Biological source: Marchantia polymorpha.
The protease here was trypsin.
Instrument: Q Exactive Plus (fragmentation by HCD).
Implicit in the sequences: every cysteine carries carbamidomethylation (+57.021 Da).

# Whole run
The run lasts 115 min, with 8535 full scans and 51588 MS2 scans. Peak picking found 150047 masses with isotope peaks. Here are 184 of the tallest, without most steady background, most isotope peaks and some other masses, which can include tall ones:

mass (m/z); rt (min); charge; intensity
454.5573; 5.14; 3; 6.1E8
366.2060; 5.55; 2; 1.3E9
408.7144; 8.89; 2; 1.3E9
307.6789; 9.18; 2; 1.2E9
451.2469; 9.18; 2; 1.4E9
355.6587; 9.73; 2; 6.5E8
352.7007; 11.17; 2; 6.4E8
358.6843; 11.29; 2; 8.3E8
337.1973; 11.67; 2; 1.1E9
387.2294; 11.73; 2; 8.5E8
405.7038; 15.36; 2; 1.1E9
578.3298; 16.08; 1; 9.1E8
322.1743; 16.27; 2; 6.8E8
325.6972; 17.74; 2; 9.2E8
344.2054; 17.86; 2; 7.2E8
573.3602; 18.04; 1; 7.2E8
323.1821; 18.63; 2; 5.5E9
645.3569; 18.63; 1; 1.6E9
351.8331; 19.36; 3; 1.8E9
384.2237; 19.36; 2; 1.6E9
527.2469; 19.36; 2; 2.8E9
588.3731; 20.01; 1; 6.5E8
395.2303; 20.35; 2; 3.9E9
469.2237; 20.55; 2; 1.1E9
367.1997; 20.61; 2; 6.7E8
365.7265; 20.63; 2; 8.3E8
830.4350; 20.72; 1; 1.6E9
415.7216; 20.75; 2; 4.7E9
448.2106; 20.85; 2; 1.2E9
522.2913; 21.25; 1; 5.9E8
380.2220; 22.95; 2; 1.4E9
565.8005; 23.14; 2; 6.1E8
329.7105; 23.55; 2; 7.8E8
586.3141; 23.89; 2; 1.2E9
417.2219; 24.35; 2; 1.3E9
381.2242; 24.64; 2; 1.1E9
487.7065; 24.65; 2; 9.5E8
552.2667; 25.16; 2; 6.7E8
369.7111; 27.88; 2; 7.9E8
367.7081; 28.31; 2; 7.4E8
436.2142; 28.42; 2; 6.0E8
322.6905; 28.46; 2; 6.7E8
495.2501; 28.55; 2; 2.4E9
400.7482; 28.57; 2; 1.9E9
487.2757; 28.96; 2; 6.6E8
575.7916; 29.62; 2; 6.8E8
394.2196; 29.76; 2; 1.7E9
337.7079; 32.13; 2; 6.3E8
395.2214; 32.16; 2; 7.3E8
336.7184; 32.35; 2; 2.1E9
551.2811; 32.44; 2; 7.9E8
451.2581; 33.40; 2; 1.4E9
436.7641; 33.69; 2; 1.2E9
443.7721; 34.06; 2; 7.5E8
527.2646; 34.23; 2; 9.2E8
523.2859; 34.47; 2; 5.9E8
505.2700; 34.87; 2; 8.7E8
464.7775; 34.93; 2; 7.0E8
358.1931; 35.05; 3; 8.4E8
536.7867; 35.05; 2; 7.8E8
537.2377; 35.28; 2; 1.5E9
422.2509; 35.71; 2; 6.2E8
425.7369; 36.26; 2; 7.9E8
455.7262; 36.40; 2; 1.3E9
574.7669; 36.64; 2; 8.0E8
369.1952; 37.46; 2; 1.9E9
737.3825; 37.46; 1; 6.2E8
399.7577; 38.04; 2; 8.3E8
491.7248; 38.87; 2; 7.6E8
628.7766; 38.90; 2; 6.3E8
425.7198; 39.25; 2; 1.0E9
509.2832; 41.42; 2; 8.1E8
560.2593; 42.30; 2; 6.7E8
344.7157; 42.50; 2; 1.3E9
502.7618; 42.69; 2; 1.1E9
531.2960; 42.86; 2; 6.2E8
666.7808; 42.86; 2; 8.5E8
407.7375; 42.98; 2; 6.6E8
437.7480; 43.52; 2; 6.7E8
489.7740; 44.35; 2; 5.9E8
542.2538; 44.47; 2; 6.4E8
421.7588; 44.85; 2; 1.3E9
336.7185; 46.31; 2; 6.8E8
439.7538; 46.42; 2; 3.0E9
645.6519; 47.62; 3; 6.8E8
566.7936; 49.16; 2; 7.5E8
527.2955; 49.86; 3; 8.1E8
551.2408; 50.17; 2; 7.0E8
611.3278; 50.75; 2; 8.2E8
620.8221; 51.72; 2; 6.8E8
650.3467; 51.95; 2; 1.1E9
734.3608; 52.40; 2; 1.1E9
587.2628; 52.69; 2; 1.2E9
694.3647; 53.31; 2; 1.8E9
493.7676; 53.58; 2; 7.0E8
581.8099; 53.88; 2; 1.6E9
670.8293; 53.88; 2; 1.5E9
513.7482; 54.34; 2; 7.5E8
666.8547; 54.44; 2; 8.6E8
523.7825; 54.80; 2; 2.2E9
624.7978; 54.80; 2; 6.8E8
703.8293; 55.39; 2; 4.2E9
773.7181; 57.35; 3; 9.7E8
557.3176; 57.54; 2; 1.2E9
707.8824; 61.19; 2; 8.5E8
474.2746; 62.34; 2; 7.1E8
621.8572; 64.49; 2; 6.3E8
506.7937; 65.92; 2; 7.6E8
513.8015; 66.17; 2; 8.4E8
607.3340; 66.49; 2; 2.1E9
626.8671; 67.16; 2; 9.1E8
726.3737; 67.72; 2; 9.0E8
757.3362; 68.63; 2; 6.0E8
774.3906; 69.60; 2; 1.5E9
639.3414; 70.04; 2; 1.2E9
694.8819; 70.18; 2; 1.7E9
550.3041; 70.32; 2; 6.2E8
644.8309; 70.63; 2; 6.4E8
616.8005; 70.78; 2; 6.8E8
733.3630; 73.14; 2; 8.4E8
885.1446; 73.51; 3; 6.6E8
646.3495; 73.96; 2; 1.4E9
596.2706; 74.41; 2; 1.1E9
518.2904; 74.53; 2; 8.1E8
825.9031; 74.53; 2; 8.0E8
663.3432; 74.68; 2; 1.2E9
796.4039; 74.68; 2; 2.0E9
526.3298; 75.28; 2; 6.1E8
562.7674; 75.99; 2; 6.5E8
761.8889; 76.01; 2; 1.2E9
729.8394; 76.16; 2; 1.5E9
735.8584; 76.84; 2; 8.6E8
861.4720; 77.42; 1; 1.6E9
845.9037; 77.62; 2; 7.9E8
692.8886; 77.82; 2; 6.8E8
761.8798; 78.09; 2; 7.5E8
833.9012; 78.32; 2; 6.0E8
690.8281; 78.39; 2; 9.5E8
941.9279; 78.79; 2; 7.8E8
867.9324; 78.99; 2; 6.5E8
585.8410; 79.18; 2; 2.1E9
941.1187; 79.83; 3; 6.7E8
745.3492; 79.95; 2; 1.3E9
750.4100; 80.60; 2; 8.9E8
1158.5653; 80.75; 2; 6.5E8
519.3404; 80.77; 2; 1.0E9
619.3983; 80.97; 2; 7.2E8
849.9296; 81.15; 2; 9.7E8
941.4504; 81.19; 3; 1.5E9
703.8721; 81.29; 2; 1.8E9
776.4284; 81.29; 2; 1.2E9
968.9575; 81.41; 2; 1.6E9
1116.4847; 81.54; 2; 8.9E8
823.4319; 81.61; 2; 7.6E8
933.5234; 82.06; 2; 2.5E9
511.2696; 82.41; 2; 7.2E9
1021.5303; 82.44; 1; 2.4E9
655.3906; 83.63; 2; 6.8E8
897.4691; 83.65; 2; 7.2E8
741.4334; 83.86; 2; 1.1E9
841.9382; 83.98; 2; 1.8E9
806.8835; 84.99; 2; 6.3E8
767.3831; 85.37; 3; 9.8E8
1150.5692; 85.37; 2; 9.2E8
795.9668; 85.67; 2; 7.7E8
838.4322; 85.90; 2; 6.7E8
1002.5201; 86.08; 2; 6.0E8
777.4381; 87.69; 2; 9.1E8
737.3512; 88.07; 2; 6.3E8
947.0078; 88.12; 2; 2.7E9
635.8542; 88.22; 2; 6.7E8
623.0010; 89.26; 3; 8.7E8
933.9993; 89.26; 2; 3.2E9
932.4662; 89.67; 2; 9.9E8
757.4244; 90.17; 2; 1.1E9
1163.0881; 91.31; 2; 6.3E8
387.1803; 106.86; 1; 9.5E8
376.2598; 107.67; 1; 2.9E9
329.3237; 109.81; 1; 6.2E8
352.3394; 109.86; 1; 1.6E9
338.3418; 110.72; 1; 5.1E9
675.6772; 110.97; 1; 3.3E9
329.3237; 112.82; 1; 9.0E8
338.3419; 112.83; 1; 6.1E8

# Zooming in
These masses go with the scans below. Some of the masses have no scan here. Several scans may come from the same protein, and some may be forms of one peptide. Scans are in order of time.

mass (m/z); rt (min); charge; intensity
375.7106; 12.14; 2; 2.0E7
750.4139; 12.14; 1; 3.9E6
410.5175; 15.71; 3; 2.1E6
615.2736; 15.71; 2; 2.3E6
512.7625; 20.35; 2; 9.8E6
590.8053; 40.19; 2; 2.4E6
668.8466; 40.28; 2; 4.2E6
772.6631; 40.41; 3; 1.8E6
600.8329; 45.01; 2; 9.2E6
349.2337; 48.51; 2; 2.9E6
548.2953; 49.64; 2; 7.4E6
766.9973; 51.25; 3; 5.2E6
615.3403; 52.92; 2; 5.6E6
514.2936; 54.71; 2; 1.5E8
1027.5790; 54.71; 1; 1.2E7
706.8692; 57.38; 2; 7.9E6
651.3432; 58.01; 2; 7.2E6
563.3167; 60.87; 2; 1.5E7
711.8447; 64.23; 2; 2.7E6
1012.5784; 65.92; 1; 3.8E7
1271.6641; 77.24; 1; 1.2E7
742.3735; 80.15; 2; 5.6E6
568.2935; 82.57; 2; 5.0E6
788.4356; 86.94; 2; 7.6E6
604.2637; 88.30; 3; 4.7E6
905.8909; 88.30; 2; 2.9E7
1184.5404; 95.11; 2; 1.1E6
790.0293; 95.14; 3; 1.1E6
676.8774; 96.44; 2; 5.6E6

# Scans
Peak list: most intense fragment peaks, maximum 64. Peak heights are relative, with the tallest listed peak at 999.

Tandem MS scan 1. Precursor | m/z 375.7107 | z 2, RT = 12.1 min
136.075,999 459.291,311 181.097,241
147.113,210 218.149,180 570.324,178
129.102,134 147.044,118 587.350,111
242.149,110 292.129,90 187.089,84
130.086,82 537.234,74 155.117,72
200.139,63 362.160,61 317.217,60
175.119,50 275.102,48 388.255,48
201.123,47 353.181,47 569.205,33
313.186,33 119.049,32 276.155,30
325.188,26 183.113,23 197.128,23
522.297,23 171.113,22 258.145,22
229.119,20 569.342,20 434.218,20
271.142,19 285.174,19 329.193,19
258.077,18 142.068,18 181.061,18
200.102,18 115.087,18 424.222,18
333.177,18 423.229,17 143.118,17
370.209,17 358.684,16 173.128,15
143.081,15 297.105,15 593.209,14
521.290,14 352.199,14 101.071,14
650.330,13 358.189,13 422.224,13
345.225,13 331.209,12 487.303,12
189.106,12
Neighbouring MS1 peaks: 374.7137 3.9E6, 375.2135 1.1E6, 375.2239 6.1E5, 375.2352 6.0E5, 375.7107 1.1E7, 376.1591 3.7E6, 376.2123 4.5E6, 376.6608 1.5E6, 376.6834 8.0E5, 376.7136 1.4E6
Fragment ions: 147.113 -> y1 | 218.149 -> y2 | 317.217 -> y3 | 388.255 -> y4 | 459.291 -> y5 | 587.350 -> y6 | 292.129 -> b2 | 129.102 -> y1-H2O | 130.086 -> y1-NH3 | 200.139 -> y2-H2O | 201.123 -> y2-NH3 | 570.324 -> y6-NH3 | 275.102 -> b2-NH3 | 115.087 -> int AA-CO | 143.081 -> int AA | 143.118 -> int AV-CO | 171.113 -> int AV | 200.102 -> int QA | 242.149 -> int AAV | 271.142 -> int QAA | 313.186 -> int AAVA | 370.209 -> int QAAV | 101.071 -> Imm-Q | 136.075 -> Imm-Y
Peptide matches:
- YQAAVAK | very high
From: Cytochrome b-c1 complex subunit 7 (AXG93_939s1360, A0A176VP82)

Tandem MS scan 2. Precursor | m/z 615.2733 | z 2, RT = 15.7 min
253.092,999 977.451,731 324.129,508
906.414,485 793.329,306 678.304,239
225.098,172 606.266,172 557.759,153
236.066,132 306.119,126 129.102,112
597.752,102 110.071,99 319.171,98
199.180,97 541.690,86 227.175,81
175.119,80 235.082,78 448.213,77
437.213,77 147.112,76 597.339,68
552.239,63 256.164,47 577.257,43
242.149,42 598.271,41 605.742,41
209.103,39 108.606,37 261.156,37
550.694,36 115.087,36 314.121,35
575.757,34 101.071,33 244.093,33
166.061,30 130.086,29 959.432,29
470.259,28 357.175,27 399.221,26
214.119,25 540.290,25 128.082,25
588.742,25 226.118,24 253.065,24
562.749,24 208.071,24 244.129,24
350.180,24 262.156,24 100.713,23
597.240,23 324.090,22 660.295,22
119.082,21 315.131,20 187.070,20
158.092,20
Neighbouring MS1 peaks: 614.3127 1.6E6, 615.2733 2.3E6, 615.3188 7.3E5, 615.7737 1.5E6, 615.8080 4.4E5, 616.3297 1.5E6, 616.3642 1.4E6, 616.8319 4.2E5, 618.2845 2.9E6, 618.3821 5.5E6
Fragment ions: 175.119 -> y1 | 319.171 -> y3 | 448.213 -> y4 | 577.257 -> y5 | 678.304 -> y6 | 793.329 -> y7 | 906.414 -> y8 | 977.451 -> y9 | 557.759 -> y10++ | 253.092 -> b2 | 324.129 -> b3 | 437.213 -> b4 | 552.239 -> b5 | 158.092 -> y1-NH3 | 660.295 -> y6-H2O | 959.432 -> y9-H2O | 235.082 -> b2-H2O | 306.119 -> b3-H2O | 225.098 -> a2 | 606.266 -> prec-H2O++ | 187.070 -> int EG | 209.103 -> int HA | 110.071 -> Imm-H
Peptide matches:
- DHALDTEEGSR | very high
From: Tetratricopeptide repeat-containing protein (Mp_6g11040, A0AAF6BQS7)

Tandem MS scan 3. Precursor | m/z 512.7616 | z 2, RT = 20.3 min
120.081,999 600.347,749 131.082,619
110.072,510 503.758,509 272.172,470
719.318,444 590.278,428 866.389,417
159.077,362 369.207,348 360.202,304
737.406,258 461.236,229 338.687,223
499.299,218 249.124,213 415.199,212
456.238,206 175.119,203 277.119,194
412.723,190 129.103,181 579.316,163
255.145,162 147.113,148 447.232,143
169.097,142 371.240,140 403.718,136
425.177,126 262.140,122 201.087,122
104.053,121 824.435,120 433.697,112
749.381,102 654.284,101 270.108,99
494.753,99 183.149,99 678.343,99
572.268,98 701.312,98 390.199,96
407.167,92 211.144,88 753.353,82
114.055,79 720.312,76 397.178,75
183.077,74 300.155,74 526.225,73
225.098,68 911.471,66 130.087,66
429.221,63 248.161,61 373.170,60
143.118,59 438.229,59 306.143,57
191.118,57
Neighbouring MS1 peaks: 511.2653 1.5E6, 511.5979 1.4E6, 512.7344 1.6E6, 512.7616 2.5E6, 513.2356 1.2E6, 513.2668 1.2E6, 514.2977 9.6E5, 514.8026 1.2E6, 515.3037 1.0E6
Fragment ions: 175.119 -> y1 | 272.172 -> y2 | 371.240 -> y3 | 499.299 -> y4 | 600.347 -> y5 | 737.406 -> y6 | 369.207 -> y6++ | 824.435 -> y7 | 412.723 -> y7++ | 911.471 -> y8 | 456.238 -> y8++ | 114.055 -> b1 | 201.087 -> b2 | 425.177 -> b4 | 526.225 -> b5 | 654.284 -> b6 | 753.353 -> b7 | 255.145 -> y2-NH3 | 360.202 -> y6-H2O++ | 403.718 -> y7-H2O++ | 447.232 -> y8-H2O++ | 183.077 -> b2-H2O | 270.108 -> b3-H2O | 407.167 -> b4-H2O | 503.758 -> prec-H2O++ | 225.098 -> int SH | 110.072 -> Imm-H
Peptide matches:
- (ac)-ASSHTQVPR | very high
From: Tetratricopeptide repeat-containing protein (Mp_6g11040, A0AAF6BQS7)
Apparently also in the isolation window: SAFEEAQDK (2+), giving 147.113 -> y1 | 159.077 -> b2 | 262.140 -> y2 | 306.143 -> b3 | 390.199 -> y3 | 461.236 -> y4 | 590.278 -> y5 | 719.318 -> y6 | 866.389 -> y7

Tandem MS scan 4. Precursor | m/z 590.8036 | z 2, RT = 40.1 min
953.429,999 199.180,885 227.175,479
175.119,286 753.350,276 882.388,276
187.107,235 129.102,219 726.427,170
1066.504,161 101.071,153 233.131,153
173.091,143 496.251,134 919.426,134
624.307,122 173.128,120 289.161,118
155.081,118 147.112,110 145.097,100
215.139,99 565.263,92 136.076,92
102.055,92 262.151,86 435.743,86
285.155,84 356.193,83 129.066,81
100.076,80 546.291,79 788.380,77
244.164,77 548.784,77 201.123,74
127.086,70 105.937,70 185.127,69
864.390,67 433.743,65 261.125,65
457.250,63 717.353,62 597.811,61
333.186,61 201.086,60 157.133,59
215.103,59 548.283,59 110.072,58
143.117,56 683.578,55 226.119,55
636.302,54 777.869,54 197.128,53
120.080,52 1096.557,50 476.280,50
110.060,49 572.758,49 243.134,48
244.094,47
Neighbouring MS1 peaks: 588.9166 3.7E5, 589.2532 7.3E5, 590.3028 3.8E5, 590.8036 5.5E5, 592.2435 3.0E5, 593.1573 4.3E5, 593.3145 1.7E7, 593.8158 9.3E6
Fragment ions: 175.119 -> y1 | 262.151 -> y2 | 333.186 -> y3 | 496.251 -> y4 | 624.307 -> y5 | 753.350 -> y6 | 882.388 -> y7 | 953.429 -> y8 | 1066.504 -> y9 | 227.175 -> b2 | 864.390 -> y7-H2O | 199.180 -> a2 | 157.133 -> int LA-CO | 173.091 -> int AE-CO | 185.127 -> int LA | 201.086 -> int AE | 101.071 -> Imm-Q | 102.055 -> Imm-E | 136.076 -> Imm-Y
Peptide matches:
- ILAEEQYASR with an M+1 precursor | very high
From: Tetratricopeptide repeat-containing protein (Mp_6g11040, A0AAF6BQS7)

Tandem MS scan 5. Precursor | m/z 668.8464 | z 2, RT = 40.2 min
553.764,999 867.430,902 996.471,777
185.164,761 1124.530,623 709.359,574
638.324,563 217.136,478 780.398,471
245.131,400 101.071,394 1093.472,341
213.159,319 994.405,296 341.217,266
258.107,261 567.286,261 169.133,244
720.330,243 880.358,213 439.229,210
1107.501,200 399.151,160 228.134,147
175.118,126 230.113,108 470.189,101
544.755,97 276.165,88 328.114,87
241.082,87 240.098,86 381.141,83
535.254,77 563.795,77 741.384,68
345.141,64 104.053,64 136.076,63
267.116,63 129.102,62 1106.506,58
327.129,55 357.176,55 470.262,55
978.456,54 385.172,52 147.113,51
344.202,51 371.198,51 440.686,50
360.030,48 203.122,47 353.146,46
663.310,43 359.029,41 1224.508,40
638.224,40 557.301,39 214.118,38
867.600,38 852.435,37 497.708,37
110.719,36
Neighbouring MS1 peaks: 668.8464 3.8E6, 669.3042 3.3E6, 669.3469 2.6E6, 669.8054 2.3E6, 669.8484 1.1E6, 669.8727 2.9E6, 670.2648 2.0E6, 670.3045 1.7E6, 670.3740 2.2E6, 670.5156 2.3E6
Fragment ions: 175.118 -> y1 | 276.165 -> y2 | 439.229 -> y3 | 567.286 -> y4 | 638.324 -> y5 | 709.359 -> y6 | 780.398 -> y7 | 867.430 -> y8 | 996.471 -> y9 | 1124.530 -> y10 | 213.159 -> b2 | 341.217 -> b3 | 470.262 -> b4 | 978.456 -> y9-H2O | 1107.501 -> y10-NH3 | 553.764 -> y10-H2O++ | 185.164 -> a2 | 214.118 -> int AAA | 228.134 -> int VQ | 230.113 -> int SAA | 240.098 -> int QE-H2O | 258.107 -> int QE | 327.129 -> int QES-H2O | 345.141 -> int QES | 357.176 -> int VQE | 101.071 -> Imm-Q | 136.076 -> Imm-Y
Peptide matches:
- LVQESAAAQYTR | very high
From: RAB6-interacting golgin (AXG93_2318s1360, A0A176VN67)
Apparently also in the isolation window: IMVNCGGACVEK (2+), giving 147.113 -> y1 | 245.131 -> b2 | 344.202 -> b3 | 535.254 -> y4 | 663.310 -> y6 | 720.330 -> y7 | 880.358 -> y8 | 994.405 -> y9 | 1093.472 -> y10 | 1224.508 -> y11

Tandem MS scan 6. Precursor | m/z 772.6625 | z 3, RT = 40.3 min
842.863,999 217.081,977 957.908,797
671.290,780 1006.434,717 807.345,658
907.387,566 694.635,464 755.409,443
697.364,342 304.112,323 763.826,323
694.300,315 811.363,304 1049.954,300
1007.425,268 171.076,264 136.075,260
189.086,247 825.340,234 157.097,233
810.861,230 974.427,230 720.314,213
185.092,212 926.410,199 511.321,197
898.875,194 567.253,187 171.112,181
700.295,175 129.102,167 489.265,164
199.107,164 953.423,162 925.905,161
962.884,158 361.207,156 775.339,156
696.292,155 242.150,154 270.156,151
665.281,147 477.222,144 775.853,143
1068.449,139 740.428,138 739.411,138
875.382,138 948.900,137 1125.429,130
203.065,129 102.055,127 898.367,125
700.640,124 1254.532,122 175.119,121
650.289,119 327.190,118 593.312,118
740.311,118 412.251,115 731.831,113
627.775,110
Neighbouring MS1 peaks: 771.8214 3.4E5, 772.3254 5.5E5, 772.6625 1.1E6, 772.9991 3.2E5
Fragment ions: 175.119 -> y1 | 567.253 -> y5 | 696.292 -> y6 | 825.340 -> y7 | 953.423 -> y8 | 477.222 -> y8++ | 1068.449 -> y9 | 1254.532 -> y10 | 627.775 -> y10++ | 720.314 -> y12++ | 763.826 -> y13++ | 807.345 -> y14++ | 842.863 -> y15++ | 907.387 -> y16++ | 957.908 -> y17++ | 1006.434 -> y18++ | 671.290 -> y18+++ | 1049.954 -> y19++ | 217.081 -> b2 | 304.112 -> b3 | 731.831 -> y13-CH4SO++ | 810.861 -> y15-CH4SO++ | 875.382 -> y16-CH4SO++ | 898.367 -> y16-H2O++ | 898.875 -> y16-NH3++ | 925.905 -> y17-CH4SO++ | 948.900 -> y17-H2O++ | 189.086 -> a2 | 157.097 -> int SP-CO | 171.112 -> int PT-CO | 185.092 -> int SP | 199.107 -> int PT | 203.065 -> int DS | 102.055 -> Imm-E | 811.363 -> y15-CH4SO++ isotope | 926.410 -> y17-CH4SO++ isotope
Peptide matches:
- TDSPTEASSGQWDKEESSM(ox)AR with an M+1 precursor | very high
From: SH3 domain-containing protein (AXG93_909s1190, A0A176VEG8)

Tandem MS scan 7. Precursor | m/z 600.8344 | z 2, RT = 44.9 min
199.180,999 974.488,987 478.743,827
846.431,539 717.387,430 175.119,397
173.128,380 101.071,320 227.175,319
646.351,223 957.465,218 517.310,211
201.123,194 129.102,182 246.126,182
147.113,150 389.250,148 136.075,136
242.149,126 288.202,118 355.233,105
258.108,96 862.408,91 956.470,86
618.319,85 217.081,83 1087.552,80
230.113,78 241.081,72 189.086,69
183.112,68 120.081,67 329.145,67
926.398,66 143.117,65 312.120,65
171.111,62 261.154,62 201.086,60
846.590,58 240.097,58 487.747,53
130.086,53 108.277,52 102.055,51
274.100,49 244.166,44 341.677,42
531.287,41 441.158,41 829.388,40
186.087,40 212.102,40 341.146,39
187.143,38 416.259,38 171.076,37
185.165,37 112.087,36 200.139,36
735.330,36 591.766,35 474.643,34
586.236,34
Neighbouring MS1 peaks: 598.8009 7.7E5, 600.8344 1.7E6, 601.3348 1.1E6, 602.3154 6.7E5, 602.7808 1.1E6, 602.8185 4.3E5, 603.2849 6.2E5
Fragment ions: 175.119 -> y1 | 288.202 -> y2 | 389.250 -> y3 | 517.310 -> y4 | 646.351 -> y5 | 717.387 -> y6 | 846.431 -> y7 | 974.488 -> y8 | 487.747 -> y8++ | 227.175 -> b2 | 355.233 -> b3 | 956.470 -> y8-H2O | 957.465 -> y8-NH3 | 478.743 -> y8-H2O++ | 199.180 -> a2 | 201.086 -> int EA | 212.102 -> int QT-H2O | 230.113 -> int QT | 240.097 -> int QE-H2O | 242.149 -> int IQ | 258.108 -> int QE | 329.145 -> int QEA | 101.071 -> Imm-Q | 102.055 -> Imm-E | 112.087 -> Imm-R-NH3
Peptide matches:
- IIQEAEQTIR | very high
From: Tetratricopeptide repeat-containing protein (Mp_6g11040, A0AAF6BQS7)

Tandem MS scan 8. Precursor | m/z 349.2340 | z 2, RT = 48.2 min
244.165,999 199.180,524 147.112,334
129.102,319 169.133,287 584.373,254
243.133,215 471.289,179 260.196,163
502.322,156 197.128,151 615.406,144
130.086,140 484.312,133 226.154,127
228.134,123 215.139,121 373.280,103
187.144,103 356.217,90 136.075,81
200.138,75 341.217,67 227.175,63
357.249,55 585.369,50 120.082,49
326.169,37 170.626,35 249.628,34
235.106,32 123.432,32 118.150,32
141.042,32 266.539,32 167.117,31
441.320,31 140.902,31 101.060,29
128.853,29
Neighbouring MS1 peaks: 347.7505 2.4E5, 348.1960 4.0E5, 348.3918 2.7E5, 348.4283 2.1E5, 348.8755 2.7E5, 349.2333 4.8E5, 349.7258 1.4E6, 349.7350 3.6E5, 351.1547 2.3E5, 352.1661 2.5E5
Fragment ions: -
Peptide matches: no confident match

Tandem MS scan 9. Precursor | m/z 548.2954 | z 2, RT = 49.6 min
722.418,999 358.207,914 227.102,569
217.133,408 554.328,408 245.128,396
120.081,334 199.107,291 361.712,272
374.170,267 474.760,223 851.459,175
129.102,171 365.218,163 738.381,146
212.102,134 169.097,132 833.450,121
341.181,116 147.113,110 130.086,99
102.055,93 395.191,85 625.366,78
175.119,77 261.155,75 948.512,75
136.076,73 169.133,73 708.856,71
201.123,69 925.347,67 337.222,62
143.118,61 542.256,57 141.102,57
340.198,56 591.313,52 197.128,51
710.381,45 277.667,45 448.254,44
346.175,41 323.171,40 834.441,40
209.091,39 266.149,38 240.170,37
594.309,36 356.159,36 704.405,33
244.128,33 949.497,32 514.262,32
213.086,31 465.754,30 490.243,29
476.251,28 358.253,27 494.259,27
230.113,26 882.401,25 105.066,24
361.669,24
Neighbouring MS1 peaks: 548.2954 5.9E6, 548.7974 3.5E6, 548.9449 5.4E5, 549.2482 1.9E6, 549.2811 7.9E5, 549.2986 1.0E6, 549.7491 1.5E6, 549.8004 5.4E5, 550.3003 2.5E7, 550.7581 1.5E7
Fragment ions: 147.113 -> y1 | 261.155 -> y2 | 358.207 -> y3 | 554.328 -> y5 | 277.667 -> y5++ | 625.366 -> y6 | 722.418 -> y7 | 361.712 -> y7++ | 851.459 -> y8 | 948.512 -> y9 | 474.760 -> y9++ | 245.128 -> b2 | 374.170 -> b3 | 542.256 -> b5 | 738.381 -> b7 | 129.102 -> y1-H2O | 130.086 -> y1-NH3 | 244.128 -> y2-NH3 | 340.198 -> y3-H2O | 341.181 -> y3-NH3 | 833.450 -> y8-H2O | 834.441 -> y8-NH3 | 465.754 -> y9-H2O++ | 356.159 -> b3-H2O | 217.133 -> a2 | 346.175 -> a3 | 514.262 -> a5 | 710.381 -> a7 | 141.102 -> int PA-CO | 169.097 -> int PA | 169.133 -> int PV-CO | 197.128 -> int PV | 199.107 -> int PE-CO | 209.091 -> int PE-H2O | 212.102 -> int PN | 227.102 -> int PE | 266.149 -> int PAP | 365.218 -> int PAPV | 395.191 -> int PEPA | 591.313 -> int PEPAPV | 102.055 -> Imm-E | 120.081 -> Imm-F
Peptide matches:
- FPEPAPVPNK | very high
From: SH3 domain-containing protein (AXG93_909s1190, A0A176VEG8)

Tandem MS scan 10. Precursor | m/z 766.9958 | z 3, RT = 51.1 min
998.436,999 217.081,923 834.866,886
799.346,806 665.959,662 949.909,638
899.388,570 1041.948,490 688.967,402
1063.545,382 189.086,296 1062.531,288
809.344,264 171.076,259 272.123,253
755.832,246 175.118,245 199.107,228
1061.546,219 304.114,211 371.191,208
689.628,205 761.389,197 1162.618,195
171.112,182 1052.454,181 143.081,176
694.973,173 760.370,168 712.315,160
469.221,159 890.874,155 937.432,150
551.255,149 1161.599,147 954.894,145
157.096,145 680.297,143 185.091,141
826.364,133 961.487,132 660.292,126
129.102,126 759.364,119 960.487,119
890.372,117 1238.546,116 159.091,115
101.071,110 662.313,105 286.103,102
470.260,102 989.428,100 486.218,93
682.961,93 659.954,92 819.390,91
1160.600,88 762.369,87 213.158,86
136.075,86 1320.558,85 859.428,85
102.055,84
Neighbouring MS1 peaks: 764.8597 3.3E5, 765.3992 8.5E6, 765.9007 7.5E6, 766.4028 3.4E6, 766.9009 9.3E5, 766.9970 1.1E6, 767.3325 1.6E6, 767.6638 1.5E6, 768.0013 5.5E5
Fragment ions: 175.118 -> y1 | 551.255 -> y5 | 680.297 -> y6 | 809.344 -> y7 | 937.432 -> y8 | 469.221 -> y8++ | 1052.454 -> y9 | 1238.546 -> y10 | 712.315 -> y12++ | 755.832 -> y13++ | 799.346 -> y14++ | 834.866 -> y15++ | 899.388 -> y16++ | 949.909 -> y17++ | 998.436 -> y18++ | 665.959 -> y18+++ | 1041.948 -> y19++ | 694.973 -> y19+++ | 217.081 -> b2 | 304.114 -> b3 | 826.364 -> y15-NH3++ | 890.372 -> y16-H2O++ | 890.874 -> y16-NH3++ | 989.428 -> y18-H2O++ | 286.103 -> b3-H2O | 189.086 -> a2 | 157.096 -> int SP-CO | 171.112 -> int PT-CO | 185.091 -> int SP | 199.107 -> int PT | 486.218 -> int PTEAS | 101.071 -> Imm-Q | 102.055 -> Imm-E | 159.091 -> Imm-W
Peptide matches:
- TDSPTEASSGQWDKEESSMAR | very high
From: SH3 domain-containing protein (AXG93_909s1190, A0A176VEG8)

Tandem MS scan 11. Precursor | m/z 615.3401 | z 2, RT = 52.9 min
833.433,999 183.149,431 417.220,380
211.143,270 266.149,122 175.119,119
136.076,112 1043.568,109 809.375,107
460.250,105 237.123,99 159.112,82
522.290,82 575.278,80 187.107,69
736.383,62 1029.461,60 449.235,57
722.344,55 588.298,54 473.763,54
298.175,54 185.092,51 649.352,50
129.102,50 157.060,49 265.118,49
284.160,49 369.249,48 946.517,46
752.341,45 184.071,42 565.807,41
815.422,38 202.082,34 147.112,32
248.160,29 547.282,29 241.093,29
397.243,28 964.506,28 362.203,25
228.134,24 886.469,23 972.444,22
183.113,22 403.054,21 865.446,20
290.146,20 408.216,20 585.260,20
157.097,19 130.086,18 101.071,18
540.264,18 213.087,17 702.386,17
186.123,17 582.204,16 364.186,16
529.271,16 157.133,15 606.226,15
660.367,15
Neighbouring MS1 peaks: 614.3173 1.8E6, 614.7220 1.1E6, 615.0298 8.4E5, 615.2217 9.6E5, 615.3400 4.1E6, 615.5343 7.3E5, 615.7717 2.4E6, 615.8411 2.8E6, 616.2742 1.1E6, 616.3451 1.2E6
Fragment ions: 147.112 -> y1 | 362.203 -> y4 | 449.235 -> y5 | 649.352 -> y7 | 736.383 -> y8 | 833.433 -> y9 | 417.220 -> y9++ | 946.517 -> y10 | 473.763 -> y10++ | 1043.568 -> y11 | 522.290 -> y11++ | 565.807 -> y12++ | 187.107 -> b2 | 284.160 -> b3 | 397.243 -> b4 | 129.102 -> y1-H2O | 130.086 -> y1-NH3 | 186.123 -> y2-H2O | 815.422 -> y9-H2O | 408.216 -> y9-H2O++ | 266.149 -> b3-H2O | 159.112 -> a2 | 369.249 -> a4 | 157.097 -> int SP-CO | 183.149 -> int PL-CO | 185.092 -> int SP | 211.143 -> int PL | 298.175 -> int SPL
Peptide matches:
- VSPLPSSISTGGK | very high
From: SH3 domain-containing protein (AXG93_909s1190, A0A176VEG8)

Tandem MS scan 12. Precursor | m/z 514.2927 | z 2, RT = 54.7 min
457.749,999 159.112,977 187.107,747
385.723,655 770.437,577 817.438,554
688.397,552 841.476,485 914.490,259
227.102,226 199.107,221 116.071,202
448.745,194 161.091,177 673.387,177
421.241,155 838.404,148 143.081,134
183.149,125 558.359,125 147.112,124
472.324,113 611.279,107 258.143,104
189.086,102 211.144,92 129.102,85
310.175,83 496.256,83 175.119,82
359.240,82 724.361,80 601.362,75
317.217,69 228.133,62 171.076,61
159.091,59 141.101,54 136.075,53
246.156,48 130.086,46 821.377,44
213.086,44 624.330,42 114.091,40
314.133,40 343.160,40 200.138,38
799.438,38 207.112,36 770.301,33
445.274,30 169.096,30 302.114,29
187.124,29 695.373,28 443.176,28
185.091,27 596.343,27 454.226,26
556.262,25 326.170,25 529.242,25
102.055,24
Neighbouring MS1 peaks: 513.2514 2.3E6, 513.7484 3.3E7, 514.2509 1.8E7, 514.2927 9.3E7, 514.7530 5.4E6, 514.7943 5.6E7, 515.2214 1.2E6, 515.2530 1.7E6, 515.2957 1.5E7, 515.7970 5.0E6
Fragment ions: 175.119 -> y1 | 246.156 -> y2 | 359.240 -> y3 | 472.324 -> y4 | 601.362 -> y5 | 688.397 -> y6 | 817.438 -> y7 | 914.490 -> y8 | 457.749 -> y8++ | 211.144 -> b2 | 556.262 -> b5 | 448.745 -> y8-H2O++ | 183.149 -> a2 | 314.133 -> int PES | 443.176 -> int PESE | 102.055 -> Imm-E
Peptide matches:
- LPESEILAR | very high
From: Cytochrome b-c1 complex subunit 7 (AXG93_939s1360, A0A176VP82)
Apparently also in the isolation window: SVAPDLQGLK (2+), giving 147.112 -> y1 | 187.107 -> b2 | 258.143 -> b3 | 317.217 -> y3 | 445.274 -> y4 | 558.359 -> y5 | 673.387 -> y6 | 770.437 -> y7 | 841.476 -> y8

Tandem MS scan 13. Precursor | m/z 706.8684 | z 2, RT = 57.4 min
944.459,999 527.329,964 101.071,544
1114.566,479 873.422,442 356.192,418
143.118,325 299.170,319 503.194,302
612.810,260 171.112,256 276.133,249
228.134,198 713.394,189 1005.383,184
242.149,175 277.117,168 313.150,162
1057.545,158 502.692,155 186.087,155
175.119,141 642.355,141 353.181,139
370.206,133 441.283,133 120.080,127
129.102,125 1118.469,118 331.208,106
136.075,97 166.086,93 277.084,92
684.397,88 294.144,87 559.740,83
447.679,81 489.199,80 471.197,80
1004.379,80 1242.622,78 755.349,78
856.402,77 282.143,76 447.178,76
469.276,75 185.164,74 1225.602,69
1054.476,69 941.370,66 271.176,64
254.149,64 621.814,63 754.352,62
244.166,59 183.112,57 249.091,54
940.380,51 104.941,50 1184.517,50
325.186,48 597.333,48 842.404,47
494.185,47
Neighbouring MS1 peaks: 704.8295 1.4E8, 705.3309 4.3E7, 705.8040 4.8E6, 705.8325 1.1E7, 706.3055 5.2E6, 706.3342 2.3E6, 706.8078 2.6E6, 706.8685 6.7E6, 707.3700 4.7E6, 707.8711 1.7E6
Fragment ions: 175.119 -> y1 | 331.208 -> y3 | 527.329 -> y5 | 642.355 -> y6 | 713.394 -> y7 | 873.422 -> y8 | 944.459 -> y9 | 1057.545 -> y10 | 1114.566 -> y11 | 1242.622 -> y12 | 621.814 -> y12++ | 171.112 -> b2 | 299.170 -> b3 | 356.192 -> b4 | 469.276 -> b5 | 856.402 -> y8-NH3 | 1225.602 -> y12-NH3 | 612.810 -> y12-H2O++ | 282.143 -> b3-NH3 | 754.352 -> b8-NH3 | 143.118 -> a2 | 271.176 -> a3 | 441.283 -> a5 | 186.087 -> int QG | 228.134 -> int VQ | 242.149 -> int GIA | 254.149 -> int PVG | 370.206 -> int QGIA | 101.071 -> Imm-Q
Peptide matches:
- AVQGIACADPVGVR | very high
From: SH3 domain-containing protein (AXG93_909s1190, A0A176VEG8)

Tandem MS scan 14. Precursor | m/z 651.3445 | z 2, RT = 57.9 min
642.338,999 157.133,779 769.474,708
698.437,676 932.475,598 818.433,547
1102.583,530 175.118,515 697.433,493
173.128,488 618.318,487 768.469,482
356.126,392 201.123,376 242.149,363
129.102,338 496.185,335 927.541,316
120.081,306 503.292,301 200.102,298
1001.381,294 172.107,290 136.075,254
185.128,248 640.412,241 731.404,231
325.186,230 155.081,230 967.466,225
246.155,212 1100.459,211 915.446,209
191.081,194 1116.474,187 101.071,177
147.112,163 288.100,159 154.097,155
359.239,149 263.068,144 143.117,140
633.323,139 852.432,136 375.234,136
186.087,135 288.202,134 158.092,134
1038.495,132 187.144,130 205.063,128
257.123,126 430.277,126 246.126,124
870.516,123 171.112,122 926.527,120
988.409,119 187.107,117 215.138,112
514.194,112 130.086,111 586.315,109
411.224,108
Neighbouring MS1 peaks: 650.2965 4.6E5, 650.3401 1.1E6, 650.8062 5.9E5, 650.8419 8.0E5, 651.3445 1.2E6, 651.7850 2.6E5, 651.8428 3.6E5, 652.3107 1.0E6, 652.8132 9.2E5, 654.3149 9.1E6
Fragment ions: 175.118 -> y1 | 288.202 -> y2 | 375.234 -> y3 | 503.292 -> y4 | 618.318 -> y5 | 731.404 -> y6 | 818.433 -> y7 | 932.475 -> y8 | 1102.583 -> y10 | 200.102 -> b2 | 257.123 -> b3 | 158.092 -> y1-NH3 | 915.446 -> y8-NH3 | 101.071 -> a1 | 172.107 -> a2 | 642.338 -> prec-H2O++ | 242.149 -> int AGL
Peptide matches:
- QAGLNSIDQSLR | very high
From: Tetratricopeptide repeat-containing protein (Mp_6g11040, A0AAF6BQS7)

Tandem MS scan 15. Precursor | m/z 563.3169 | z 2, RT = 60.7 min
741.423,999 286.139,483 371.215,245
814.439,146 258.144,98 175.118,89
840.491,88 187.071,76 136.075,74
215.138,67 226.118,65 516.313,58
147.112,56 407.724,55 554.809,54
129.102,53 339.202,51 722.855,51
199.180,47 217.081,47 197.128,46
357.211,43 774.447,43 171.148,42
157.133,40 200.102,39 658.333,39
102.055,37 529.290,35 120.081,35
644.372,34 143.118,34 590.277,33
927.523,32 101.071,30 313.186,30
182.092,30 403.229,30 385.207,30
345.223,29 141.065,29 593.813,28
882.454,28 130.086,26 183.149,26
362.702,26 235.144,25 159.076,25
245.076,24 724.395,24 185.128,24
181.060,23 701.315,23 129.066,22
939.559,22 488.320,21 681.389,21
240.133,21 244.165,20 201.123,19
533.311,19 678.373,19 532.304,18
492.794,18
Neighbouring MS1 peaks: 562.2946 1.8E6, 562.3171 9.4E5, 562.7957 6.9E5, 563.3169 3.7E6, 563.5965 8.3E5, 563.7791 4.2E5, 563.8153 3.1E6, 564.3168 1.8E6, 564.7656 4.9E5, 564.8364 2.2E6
Fragment ions: 175.118 -> y1 | 403.229 -> y3 | 516.313 -> y4 | 644.372 -> y5 | 741.423 -> y6 | 371.215 -> y6++ | 840.491 -> y7 | 939.559 -> y8 | 187.071 -> b2 | 286.139 -> b3 | 385.207 -> b4 | 724.395 -> y6-NH3 | 362.702 -> y6-NH3++ | 159.076 -> a2 | 258.144 -> a3 | 357.211 -> a4 | 197.128 -> int VP | 226.118 -> int PQ | 339.202 -> int PQI | 101.071 -> Imm-Q | 102.055 -> Imm-E
Peptide matches:
- ADVVPQIVER | very high
From: SH3 domain-containing protein (AXG93_909s1190, A0A176VEG8)

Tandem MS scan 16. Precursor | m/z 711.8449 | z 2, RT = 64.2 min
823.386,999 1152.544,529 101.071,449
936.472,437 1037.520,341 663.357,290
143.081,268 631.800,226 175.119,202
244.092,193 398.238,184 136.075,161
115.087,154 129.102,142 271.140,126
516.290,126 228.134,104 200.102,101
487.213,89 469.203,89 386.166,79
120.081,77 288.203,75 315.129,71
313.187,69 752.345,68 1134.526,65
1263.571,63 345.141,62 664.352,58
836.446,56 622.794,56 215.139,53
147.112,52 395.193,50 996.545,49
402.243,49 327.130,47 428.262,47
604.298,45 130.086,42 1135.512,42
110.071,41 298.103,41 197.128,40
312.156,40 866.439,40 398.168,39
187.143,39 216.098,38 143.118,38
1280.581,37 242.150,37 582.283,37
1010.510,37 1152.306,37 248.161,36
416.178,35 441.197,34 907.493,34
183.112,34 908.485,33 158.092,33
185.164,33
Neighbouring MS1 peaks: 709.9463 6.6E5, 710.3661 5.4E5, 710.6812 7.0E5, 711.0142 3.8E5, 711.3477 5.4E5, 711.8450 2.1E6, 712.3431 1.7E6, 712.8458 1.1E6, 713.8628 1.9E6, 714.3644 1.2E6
Fragment ions: 175.119 -> y1 | 288.203 -> y2 | 402.243 -> y3 | 516.290 -> y4 | 663.357 -> y5 | 823.386 -> y6 | 936.472 -> y7 | 1037.520 -> y8 | 1152.544 -> y9 | 143.081 -> b2 | 271.140 -> b3 | 386.166 -> b4 | 487.213 -> b5 | 158.092 -> y1-NH3 | 1134.526 -> y9-H2O | 1135.512 -> y9-NH3 | 1263.571 -> y10-NH3 | 631.800 -> y10-H2O++ | 469.203 -> b5-H2O | 582.283 -> b6-H2O | 115.087 -> a2 | 187.143 -> int TI-CO | 197.128 -> int TI-H2O | 200.102 -> int AQ | 215.139 -> int TI | 216.098 -> int QD-CO | 228.134 -> int NI | 244.092 -> int QD | 315.129 -> int AQD | 327.130 -> int QDT-H2O | 345.141 -> int QDT | 416.178 -> int AQDT | 101.071 -> Imm-Q | 120.081 -> Imm-F
Peptide matches:
- AAQDTICFNNIR | very high
From: Tetratricopeptide repeat-containing protein (Mp_6g11040, A0AAF6BQS7)

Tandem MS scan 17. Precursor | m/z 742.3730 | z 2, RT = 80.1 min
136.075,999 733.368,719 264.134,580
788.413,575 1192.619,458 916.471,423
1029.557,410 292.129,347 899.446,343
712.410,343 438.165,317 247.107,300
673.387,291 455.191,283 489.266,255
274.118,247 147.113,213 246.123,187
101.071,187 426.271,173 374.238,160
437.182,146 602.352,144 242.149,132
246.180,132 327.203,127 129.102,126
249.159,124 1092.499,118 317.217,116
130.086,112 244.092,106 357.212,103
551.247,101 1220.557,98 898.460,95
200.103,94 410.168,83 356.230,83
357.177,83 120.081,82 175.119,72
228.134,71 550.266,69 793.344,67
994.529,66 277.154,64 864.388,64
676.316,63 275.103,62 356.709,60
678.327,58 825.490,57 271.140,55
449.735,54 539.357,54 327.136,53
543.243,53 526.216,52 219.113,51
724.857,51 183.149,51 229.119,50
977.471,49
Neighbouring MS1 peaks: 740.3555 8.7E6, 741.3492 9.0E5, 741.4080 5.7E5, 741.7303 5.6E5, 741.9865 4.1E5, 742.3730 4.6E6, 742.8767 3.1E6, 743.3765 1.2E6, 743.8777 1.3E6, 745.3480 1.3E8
Fragment ions: 147.113 -> y1 | 246.180 -> y2 | 374.238 -> y3 | 489.266 -> y4 | 602.352 -> y5 | 673.387 -> y6 | 788.413 -> y7 | 916.471 -> y8 | 1029.557 -> y9 | 1192.619 -> y10 | 292.129 -> b2 | 455.191 -> b3 | 129.102 -> y1-H2O | 130.086 -> y1-NH3 | 356.230 -> y3-H2O | 357.212 -> y3-NH3 | 898.460 -> y8-H2O | 899.446 -> y8-NH3 | 449.735 -> y8-H2O++ | 274.118 -> b2-H2O | 275.103 -> b2-NH3 | 437.182 -> b3-H2O | 438.165 -> b3-NH3 | 550.266 -> b4-H2O | 551.247 -> b4-NH3 | 678.327 -> b5-H2O | 793.344 -> b6-H2O | 864.388 -> b7-H2O | 977.471 -> b8-H2O | 1092.499 -> b9-H2O | 1220.557 -> b10-H2O | 101.071 -> a1 | 264.134 -> a2 | 733.368 -> prec-H2O++ | 228.134 -> int QV | 229.119 -> int LD | 242.149 -> int LQ | 244.092 -> int QD | 249.159 -> int YL-CO | 277.154 -> int YL | 327.136 -> int YY | 357.177 -> int LQD | 136.075 -> Imm-Y
Peptide matches:
- QYYLQDALDQVK | very high
From: Cytochrome b-c1 complex subunit 7 (AXG93_939s1360, A0A176VP82)

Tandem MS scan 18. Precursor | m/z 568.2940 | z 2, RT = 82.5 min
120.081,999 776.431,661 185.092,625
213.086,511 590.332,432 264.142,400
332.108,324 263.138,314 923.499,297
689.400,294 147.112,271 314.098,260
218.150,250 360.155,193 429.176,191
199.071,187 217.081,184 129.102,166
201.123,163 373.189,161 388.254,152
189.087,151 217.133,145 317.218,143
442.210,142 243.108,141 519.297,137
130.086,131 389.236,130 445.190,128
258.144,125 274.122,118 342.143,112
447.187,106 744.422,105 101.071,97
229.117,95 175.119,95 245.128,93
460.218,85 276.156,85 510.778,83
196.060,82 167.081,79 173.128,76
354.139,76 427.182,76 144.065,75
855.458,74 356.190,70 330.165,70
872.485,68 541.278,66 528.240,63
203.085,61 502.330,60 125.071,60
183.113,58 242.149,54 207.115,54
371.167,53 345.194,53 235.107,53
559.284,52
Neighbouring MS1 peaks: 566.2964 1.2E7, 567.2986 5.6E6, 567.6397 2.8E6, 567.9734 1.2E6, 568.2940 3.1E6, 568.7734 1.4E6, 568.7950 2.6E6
Fragment ions: 147.112 -> y1 | 218.150 -> y2 | 317.218 -> y3 | 388.254 -> y4 | 519.297 -> y5 | 590.332 -> y6 | 689.400 -> y7 | 776.431 -> y8 | 923.499 -> y9 | 510.778 -> y10++ | 213.086 -> b2 | 360.155 -> b3 | 447.187 -> b4 | 129.102 -> y1-H2O | 130.086 -> y1-NH3 | 201.123 -> y2-NH3 | 342.143 -> b3-H2O | 429.176 -> b4-H2O | 528.240 -> b5-H2O | 185.092 -> a2 | 559.284 -> prec-H2O++ | 203.085 -> int AM | 207.115 -> int FS-CO | 217.133 -> int PF-CO | 235.107 -> int FS | 242.149 -> int AVA | 245.128 -> int PF | 258.144 -> int SVA | 274.122 -> int AMA | 373.189 -> int VAMA | 120.081 -> Imm-F
Peptide matches:
- DPFSVAMAVAK | very high
From: SH3 domain-containing protein (AXG93_909s1190, A0A176VEG8)

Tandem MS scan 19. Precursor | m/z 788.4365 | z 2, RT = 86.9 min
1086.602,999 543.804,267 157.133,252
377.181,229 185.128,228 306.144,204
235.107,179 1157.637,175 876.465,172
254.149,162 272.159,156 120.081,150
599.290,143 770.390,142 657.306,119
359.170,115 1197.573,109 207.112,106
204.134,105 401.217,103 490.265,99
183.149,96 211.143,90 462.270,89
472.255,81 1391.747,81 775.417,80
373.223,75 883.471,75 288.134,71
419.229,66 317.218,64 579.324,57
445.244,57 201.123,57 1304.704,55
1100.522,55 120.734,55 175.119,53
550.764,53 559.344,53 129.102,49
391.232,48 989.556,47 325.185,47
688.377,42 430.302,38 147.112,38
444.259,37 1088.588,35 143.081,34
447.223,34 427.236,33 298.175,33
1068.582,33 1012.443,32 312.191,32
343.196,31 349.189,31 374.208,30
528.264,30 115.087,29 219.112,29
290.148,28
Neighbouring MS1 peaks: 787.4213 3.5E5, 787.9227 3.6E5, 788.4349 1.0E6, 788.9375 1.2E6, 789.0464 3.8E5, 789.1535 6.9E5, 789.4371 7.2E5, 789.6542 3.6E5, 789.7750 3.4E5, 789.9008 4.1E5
Fragment ions: 147.112 -> y1 | 204.134 -> y2 | 317.218 -> y3 | 430.302 -> y4 | 559.344 -> y5 | 775.417 -> y7 | 876.465 -> y8 | 989.556 -> y9 | 1086.602 -> y10 | 543.804 -> y10++ | 1157.637 -> y11 | 579.324 -> y11++ | 1304.704 -> y12 | 1391.747 -> y13 | 185.128 -> b2 | 272.159 -> b3 | 419.229 -> b4 | 490.265 -> b5 | 129.102 -> y1-H2O | 1068.582 -> y10-H2O | 254.149 -> b3-H2O | 401.217 -> b4-H2O | 472.255 -> b5-H2O | 157.133 -> a2 | 391.232 -> a4 | 462.270 -> a5 | 183.149 -> int PI-CO | 201.123 -> int LS | 207.112 -> int SF-CO | 211.143 -> int PI | 219.112 -> int FA | 235.107 -> int SF | 288.134 -> int SFA-H2O | 306.144 -> int SFA | 312.191 -> int PIT | 528.264 -> int PITSE | 657.306 -> int PITSEE | 120.081 -> Imm-F
Peptide matches:
- ALSFAPITSEEILGK | very high
From: SH3 domain-containing protein (AXG93_909s1190, A0A176VEG8)

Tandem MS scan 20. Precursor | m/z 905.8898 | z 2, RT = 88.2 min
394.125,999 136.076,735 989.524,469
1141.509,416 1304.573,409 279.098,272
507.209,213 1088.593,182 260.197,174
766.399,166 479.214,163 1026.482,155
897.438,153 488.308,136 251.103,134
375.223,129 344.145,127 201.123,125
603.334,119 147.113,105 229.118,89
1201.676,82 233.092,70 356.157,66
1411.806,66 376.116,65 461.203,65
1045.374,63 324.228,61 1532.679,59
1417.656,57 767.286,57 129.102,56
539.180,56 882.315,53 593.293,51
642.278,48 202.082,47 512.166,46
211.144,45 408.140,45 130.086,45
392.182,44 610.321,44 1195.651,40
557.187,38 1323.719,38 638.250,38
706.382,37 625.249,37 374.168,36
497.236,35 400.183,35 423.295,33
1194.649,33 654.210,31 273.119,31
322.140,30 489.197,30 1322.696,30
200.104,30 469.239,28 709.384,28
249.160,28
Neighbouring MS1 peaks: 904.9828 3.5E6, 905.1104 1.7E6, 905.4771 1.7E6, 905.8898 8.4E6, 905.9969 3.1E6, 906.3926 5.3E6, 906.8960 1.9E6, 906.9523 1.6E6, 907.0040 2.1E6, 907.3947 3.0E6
Fragment ions: 147.113 -> y1 | 260.197 -> y2 | 375.223 -> y3 | 488.308 -> y4 | 603.334 -> y5 | 766.399 -> y6 | 897.438 -> y7 | 1026.482 -> y8 | 1141.509 -> y9 | 1304.573 -> y10 | 1417.656 -> y11 | 1532.679 -> y12 | 279.098 -> b2 | 394.125 -> b3 | 507.209 -> b4 | 1045.374 -> b8 | 129.102 -> y1-H2O | 130.086 -> y1-NH3 | 376.116 -> b3-H2O | 489.197 -> b4-H2O | 767.286 -> b6-H2O | 251.103 -> a2 | 479.214 -> a4 | 201.123 -> int DL-CO | 229.118 -> int DL | 344.145 -> int DDL | 392.182 -> int DLY | 408.140 -> int YDE | 539.180 -> int YDEM | 136.076 -> Imm-Y
Peptide matches:
- YDDLYDEMYDLDIK | very high
From: Cytochrome b-c1 complex subunit 7 (AXG93_939s1360, A0A176VP82)

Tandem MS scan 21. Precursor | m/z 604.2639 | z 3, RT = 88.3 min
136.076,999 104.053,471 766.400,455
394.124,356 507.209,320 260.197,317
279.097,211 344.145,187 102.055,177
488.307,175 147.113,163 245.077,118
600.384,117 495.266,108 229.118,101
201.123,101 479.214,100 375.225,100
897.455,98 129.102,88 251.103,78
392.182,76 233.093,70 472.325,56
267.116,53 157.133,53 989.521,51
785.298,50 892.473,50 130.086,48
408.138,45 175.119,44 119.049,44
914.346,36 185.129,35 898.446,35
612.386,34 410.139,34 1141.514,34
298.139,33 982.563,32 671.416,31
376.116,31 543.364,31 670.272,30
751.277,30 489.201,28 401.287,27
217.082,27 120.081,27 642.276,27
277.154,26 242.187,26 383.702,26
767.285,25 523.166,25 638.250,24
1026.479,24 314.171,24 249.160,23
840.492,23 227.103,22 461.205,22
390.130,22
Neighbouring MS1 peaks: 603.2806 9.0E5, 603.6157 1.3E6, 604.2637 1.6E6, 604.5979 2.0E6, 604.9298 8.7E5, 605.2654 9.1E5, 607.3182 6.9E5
Same neutral mass as scan 20, in a different charge state and at about the same time. Recurring here: that scan's b4, y1, y2, y3, y4, y6, y8 and y9.
Fragment ions: 147.113 -> y1 | 260.197 -> y2 | 375.225 -> y3 | 488.307 -> y4 | 766.400 -> y6 | 383.702 -> y6++ | 1026.479 -> y8 | 1141.514 -> y9 | 279.097 -> b2 | 394.124 -> b3 | 507.209 -> b4 | 670.272 -> b5 | 785.298 -> b6 | 914.346 -> b7 | 129.102 -> y1-H2O | 130.086 -> y1-NH3 | 242.187 -> y2-H2O | 376.116 -> b3-H2O | 489.201 -> b4-H2O | 767.285 -> b6-H2O | 251.103 -> a2 | 479.214 -> a4 | 642.276 -> a5 | 201.123 -> int DL-CO | 217.082 -> int DE-CO | 229.118 -> int DL | 245.077 -> int DE | 249.160 -> int LY-CO | 277.154 -> int LY | 344.145 -> int DDL | 390.130 -> int YDE-H2O | 392.182 -> int DLY | 408.138 -> int YDE | 410.139 -> int MYD | 102.055 -> Imm-E | 104.053 -> Imm-M | 136.076 -> Imm-Y
Peptide matches:
- YDDLYDEMYDLDIK | very high
From: Cytochrome b-c1 complex subunit 7 (AXG93_939s1360, A0A176VP82)

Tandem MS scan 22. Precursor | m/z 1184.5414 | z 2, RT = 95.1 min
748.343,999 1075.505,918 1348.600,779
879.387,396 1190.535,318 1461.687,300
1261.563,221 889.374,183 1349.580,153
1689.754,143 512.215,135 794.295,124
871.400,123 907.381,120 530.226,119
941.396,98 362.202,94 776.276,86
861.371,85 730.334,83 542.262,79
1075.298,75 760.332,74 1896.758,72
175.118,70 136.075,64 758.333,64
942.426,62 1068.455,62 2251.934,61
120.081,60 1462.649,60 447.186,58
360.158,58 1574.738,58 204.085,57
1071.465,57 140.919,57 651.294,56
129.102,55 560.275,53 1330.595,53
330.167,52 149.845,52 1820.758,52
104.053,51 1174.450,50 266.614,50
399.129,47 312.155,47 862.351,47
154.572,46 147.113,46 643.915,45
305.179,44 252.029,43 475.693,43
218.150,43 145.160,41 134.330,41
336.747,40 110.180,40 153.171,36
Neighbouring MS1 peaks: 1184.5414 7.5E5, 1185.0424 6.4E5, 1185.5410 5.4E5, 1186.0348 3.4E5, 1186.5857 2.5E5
Fragment ions: 147.113 -> y1 | 218.150 -> y2 | 305.179 -> y3 | 362.202 -> y4 | 651.294 -> y7 | 748.343 -> y8 | 879.387 -> y9 | 1075.505 -> y11 | 1190.535 -> y12 | 1261.563 -> y13 | 1348.600 -> y14 | 1461.687 -> y15 | 794.295 -> b7 | 907.381 -> b8 | 129.102 -> y1-H2O | 730.334 -> y8-H2O | 861.371 -> y9-H2O | 862.351 -> y9-NH3 | 1330.595 -> y14-H2O | 530.226 -> b5-H2O | 889.374 -> b8-H2O | 312.155 -> int DPV | 360.158 -> int LMD | 447.186 -> int SLMD | 104.053 -> Imm-M
Peptide matches:
- ESMSLMDLISADPVMPSSDGSAK | very high
From: SH3 domain-containing protein (AXG93_909s1190, A0A176VEG8)

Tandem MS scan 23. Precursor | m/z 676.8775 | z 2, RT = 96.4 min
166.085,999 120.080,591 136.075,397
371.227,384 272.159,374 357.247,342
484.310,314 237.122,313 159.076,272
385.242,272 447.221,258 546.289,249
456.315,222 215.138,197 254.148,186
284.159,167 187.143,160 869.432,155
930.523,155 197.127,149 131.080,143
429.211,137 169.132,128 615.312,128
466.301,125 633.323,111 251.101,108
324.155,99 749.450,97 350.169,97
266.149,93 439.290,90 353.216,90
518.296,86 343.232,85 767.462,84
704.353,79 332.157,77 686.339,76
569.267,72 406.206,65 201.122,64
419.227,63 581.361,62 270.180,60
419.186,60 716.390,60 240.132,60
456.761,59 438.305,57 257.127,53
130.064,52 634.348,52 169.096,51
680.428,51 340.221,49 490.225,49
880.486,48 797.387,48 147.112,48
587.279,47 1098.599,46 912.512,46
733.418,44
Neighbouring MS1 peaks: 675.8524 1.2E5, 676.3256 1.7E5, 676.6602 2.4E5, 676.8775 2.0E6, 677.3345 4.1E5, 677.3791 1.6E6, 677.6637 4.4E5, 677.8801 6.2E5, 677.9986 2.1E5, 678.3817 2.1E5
Fragment ions: 166.085 -> y1 | 237.122 -> y2 | 324.155 -> y3 | 869.432 -> y8 | 215.138 -> b2 | 272.159 -> b3 | 385.242 -> b4 | 484.310 -> b5 | 581.361 -> b6 | 680.428 -> b7 | 767.462 -> b8 | 930.523 -> b9 | 197.127 -> b2-H2O | 254.148 -> b3-H2O | 466.301 -> b5-H2O | 749.450 -> b8-H2O | 912.512 -> b9-H2O | 187.143 -> a2 | 357.247 -> a4 | 456.315 -> a5 | 131.080 -> int TG-CO | 159.076 -> int TG | 251.101 -> int SY | 266.149 -> int PVS-H2O | 270.180 -> int GLV | 284.159 -> int PVS | 332.157 -> int VSY-H2O | 350.169 -> int VSY | 371.227 -> int TGLV | 447.221 -> int PVSY | 546.289 -> int PVSYV | 633.323 -> int PVSYVS | 120.080 -> Imm-F | 136.075 -> Imm-Y
Peptide matches:
- LTGLVPVSYVSAF | very high
From: SH3 domain-containing protein (AXG93_909s1190, A0A176VEG8)

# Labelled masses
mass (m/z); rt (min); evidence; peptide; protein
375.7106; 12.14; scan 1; YQAAVAK; Cytochrome b-c1 complex subunit 7 (A0A176VP82)
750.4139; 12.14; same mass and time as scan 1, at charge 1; YQAAVAK; Cytochrome b-c1 complex subunit 7 (A0A176VP82)
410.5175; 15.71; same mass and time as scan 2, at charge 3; DHALDTEEGSR; Tetratricopeptide repeat-containing protein (A0AAF6BQS7)
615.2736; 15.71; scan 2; DHALDTEEGSR; Tetratricopeptide repeat-containing protein (A0AAF6BQS7)
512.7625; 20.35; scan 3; (ac)-ASSHTQVPR; Tetratricopeptide repeat-containing protein (A0AAF6BQS7)
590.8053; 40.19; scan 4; ILAEEQYASR with an M+1 precursor; Tetratricopeptide repeat-containing protein (A0AAF6BQS7)
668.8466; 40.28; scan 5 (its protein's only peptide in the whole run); LVQESAAAQYTR; RAB6-interacting golgin (A0A176VN67) (rests on one peptide)
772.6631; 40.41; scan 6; TDSPTEASSGQWDKEESSM(ox)AR with an M+1 precursor; SH3 domain-containing protein (A0A176VEG8)
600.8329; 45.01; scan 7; IIQEAEQTIR; Tetratricopeptide repeat-containing protein (A0AAF6BQS7)
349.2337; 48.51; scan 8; unknown; -
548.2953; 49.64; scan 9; FPEPAPVPNK; SH3 domain-containing protein (A0A176VEG8)
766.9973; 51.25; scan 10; TDSPTEASSGQWDKEESSMAR; SH3 domain-containing protein (A0A176VEG8)
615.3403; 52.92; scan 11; VSPLPSSISTGGK; SH3 domain-containing protein (A0A176VEG8)
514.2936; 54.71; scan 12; LPESEILAR; Cytochrome b-c1 complex subunit 7 (A0A176VP82)
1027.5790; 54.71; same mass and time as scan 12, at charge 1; LPESEILAR; Cytochrome b-c1 complex subunit 7 (A0A176VP82)
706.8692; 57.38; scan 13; AVQGIACADPVGVR; SH3 domain-containing protein (A0A176VEG8)
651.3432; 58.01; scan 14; QAGLNSIDQSLR; Tetratricopeptide repeat-containing protein (A0AAF6BQS7)
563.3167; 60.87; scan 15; ADVVPQIVER; SH3 domain-containing protein (A0A176VEG8)
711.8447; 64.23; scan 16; AAQDTICFNNIR; Tetratricopeptide repeat-containing protein (A0AAF6BQS7)
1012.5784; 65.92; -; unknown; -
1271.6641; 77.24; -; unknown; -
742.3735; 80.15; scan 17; QYYLQDALDQVK; Cytochrome b-c1 complex subunit 7 (A0A176VP82)
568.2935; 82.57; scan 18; DPFSVAMAVAK; SH3 domain-containing protein (A0A176VEG8)
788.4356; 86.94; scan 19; ALSFAPITSEEILGK; SH3 domain-containing protein (A0A176VEG8)
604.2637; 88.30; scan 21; YDDLYDEMYDLDIK; Cytochrome b-c1 complex subunit 7 (A0A176VP82)
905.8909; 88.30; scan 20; YDDLYDEMYDLDIK; Cytochrome b-c1 complex subunit 7 (A0A176VP82)
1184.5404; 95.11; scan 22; ESMSLMDLISADPVMPSSDGSAK; SH3 domain-containing protein (A0A176VEG8)
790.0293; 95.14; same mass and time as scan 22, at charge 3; ESMSLMDLISADPVMPSSDGSAK; SH3 domain-containing protein (A0A176VEG8)
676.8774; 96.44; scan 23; LTGLVPVSYVSAF; SH3 domain-containing protein (A0A176VEG8)

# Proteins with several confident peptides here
- Scans 1, 12, 17, 20 and 21: 4 peptides of Cytochrome b-c1 complex subunit 7 (AXG93_939s1360, A0A176VP82). These scans cover residues 20-26, 86-99, 105-113 and 142-153 of its 173 residues.
- Scans 2, 3, 4, 7, 14 and 16: 6 peptides of Tetratricopeptide repeat-containing protein (Mp_6g11040, A0AAF6BQS7). These scans cover residues 22-30, 241-252, 420-429, 433-443, 475-484 and 516-527 of its 708 residues.
- Scans 6, 9, 10, 11, 13, 15, 18, 19, 22 and 23: 9 peptides of SH3 domain-containing protein (AXG93_909s1190, A0A176VEG8). These scans cover residues 17-39, 182-191, 213-227, 291-304, 317-327, 423-432, 544-556, 1112-1132 and 1202-1214 of its 1214 residues.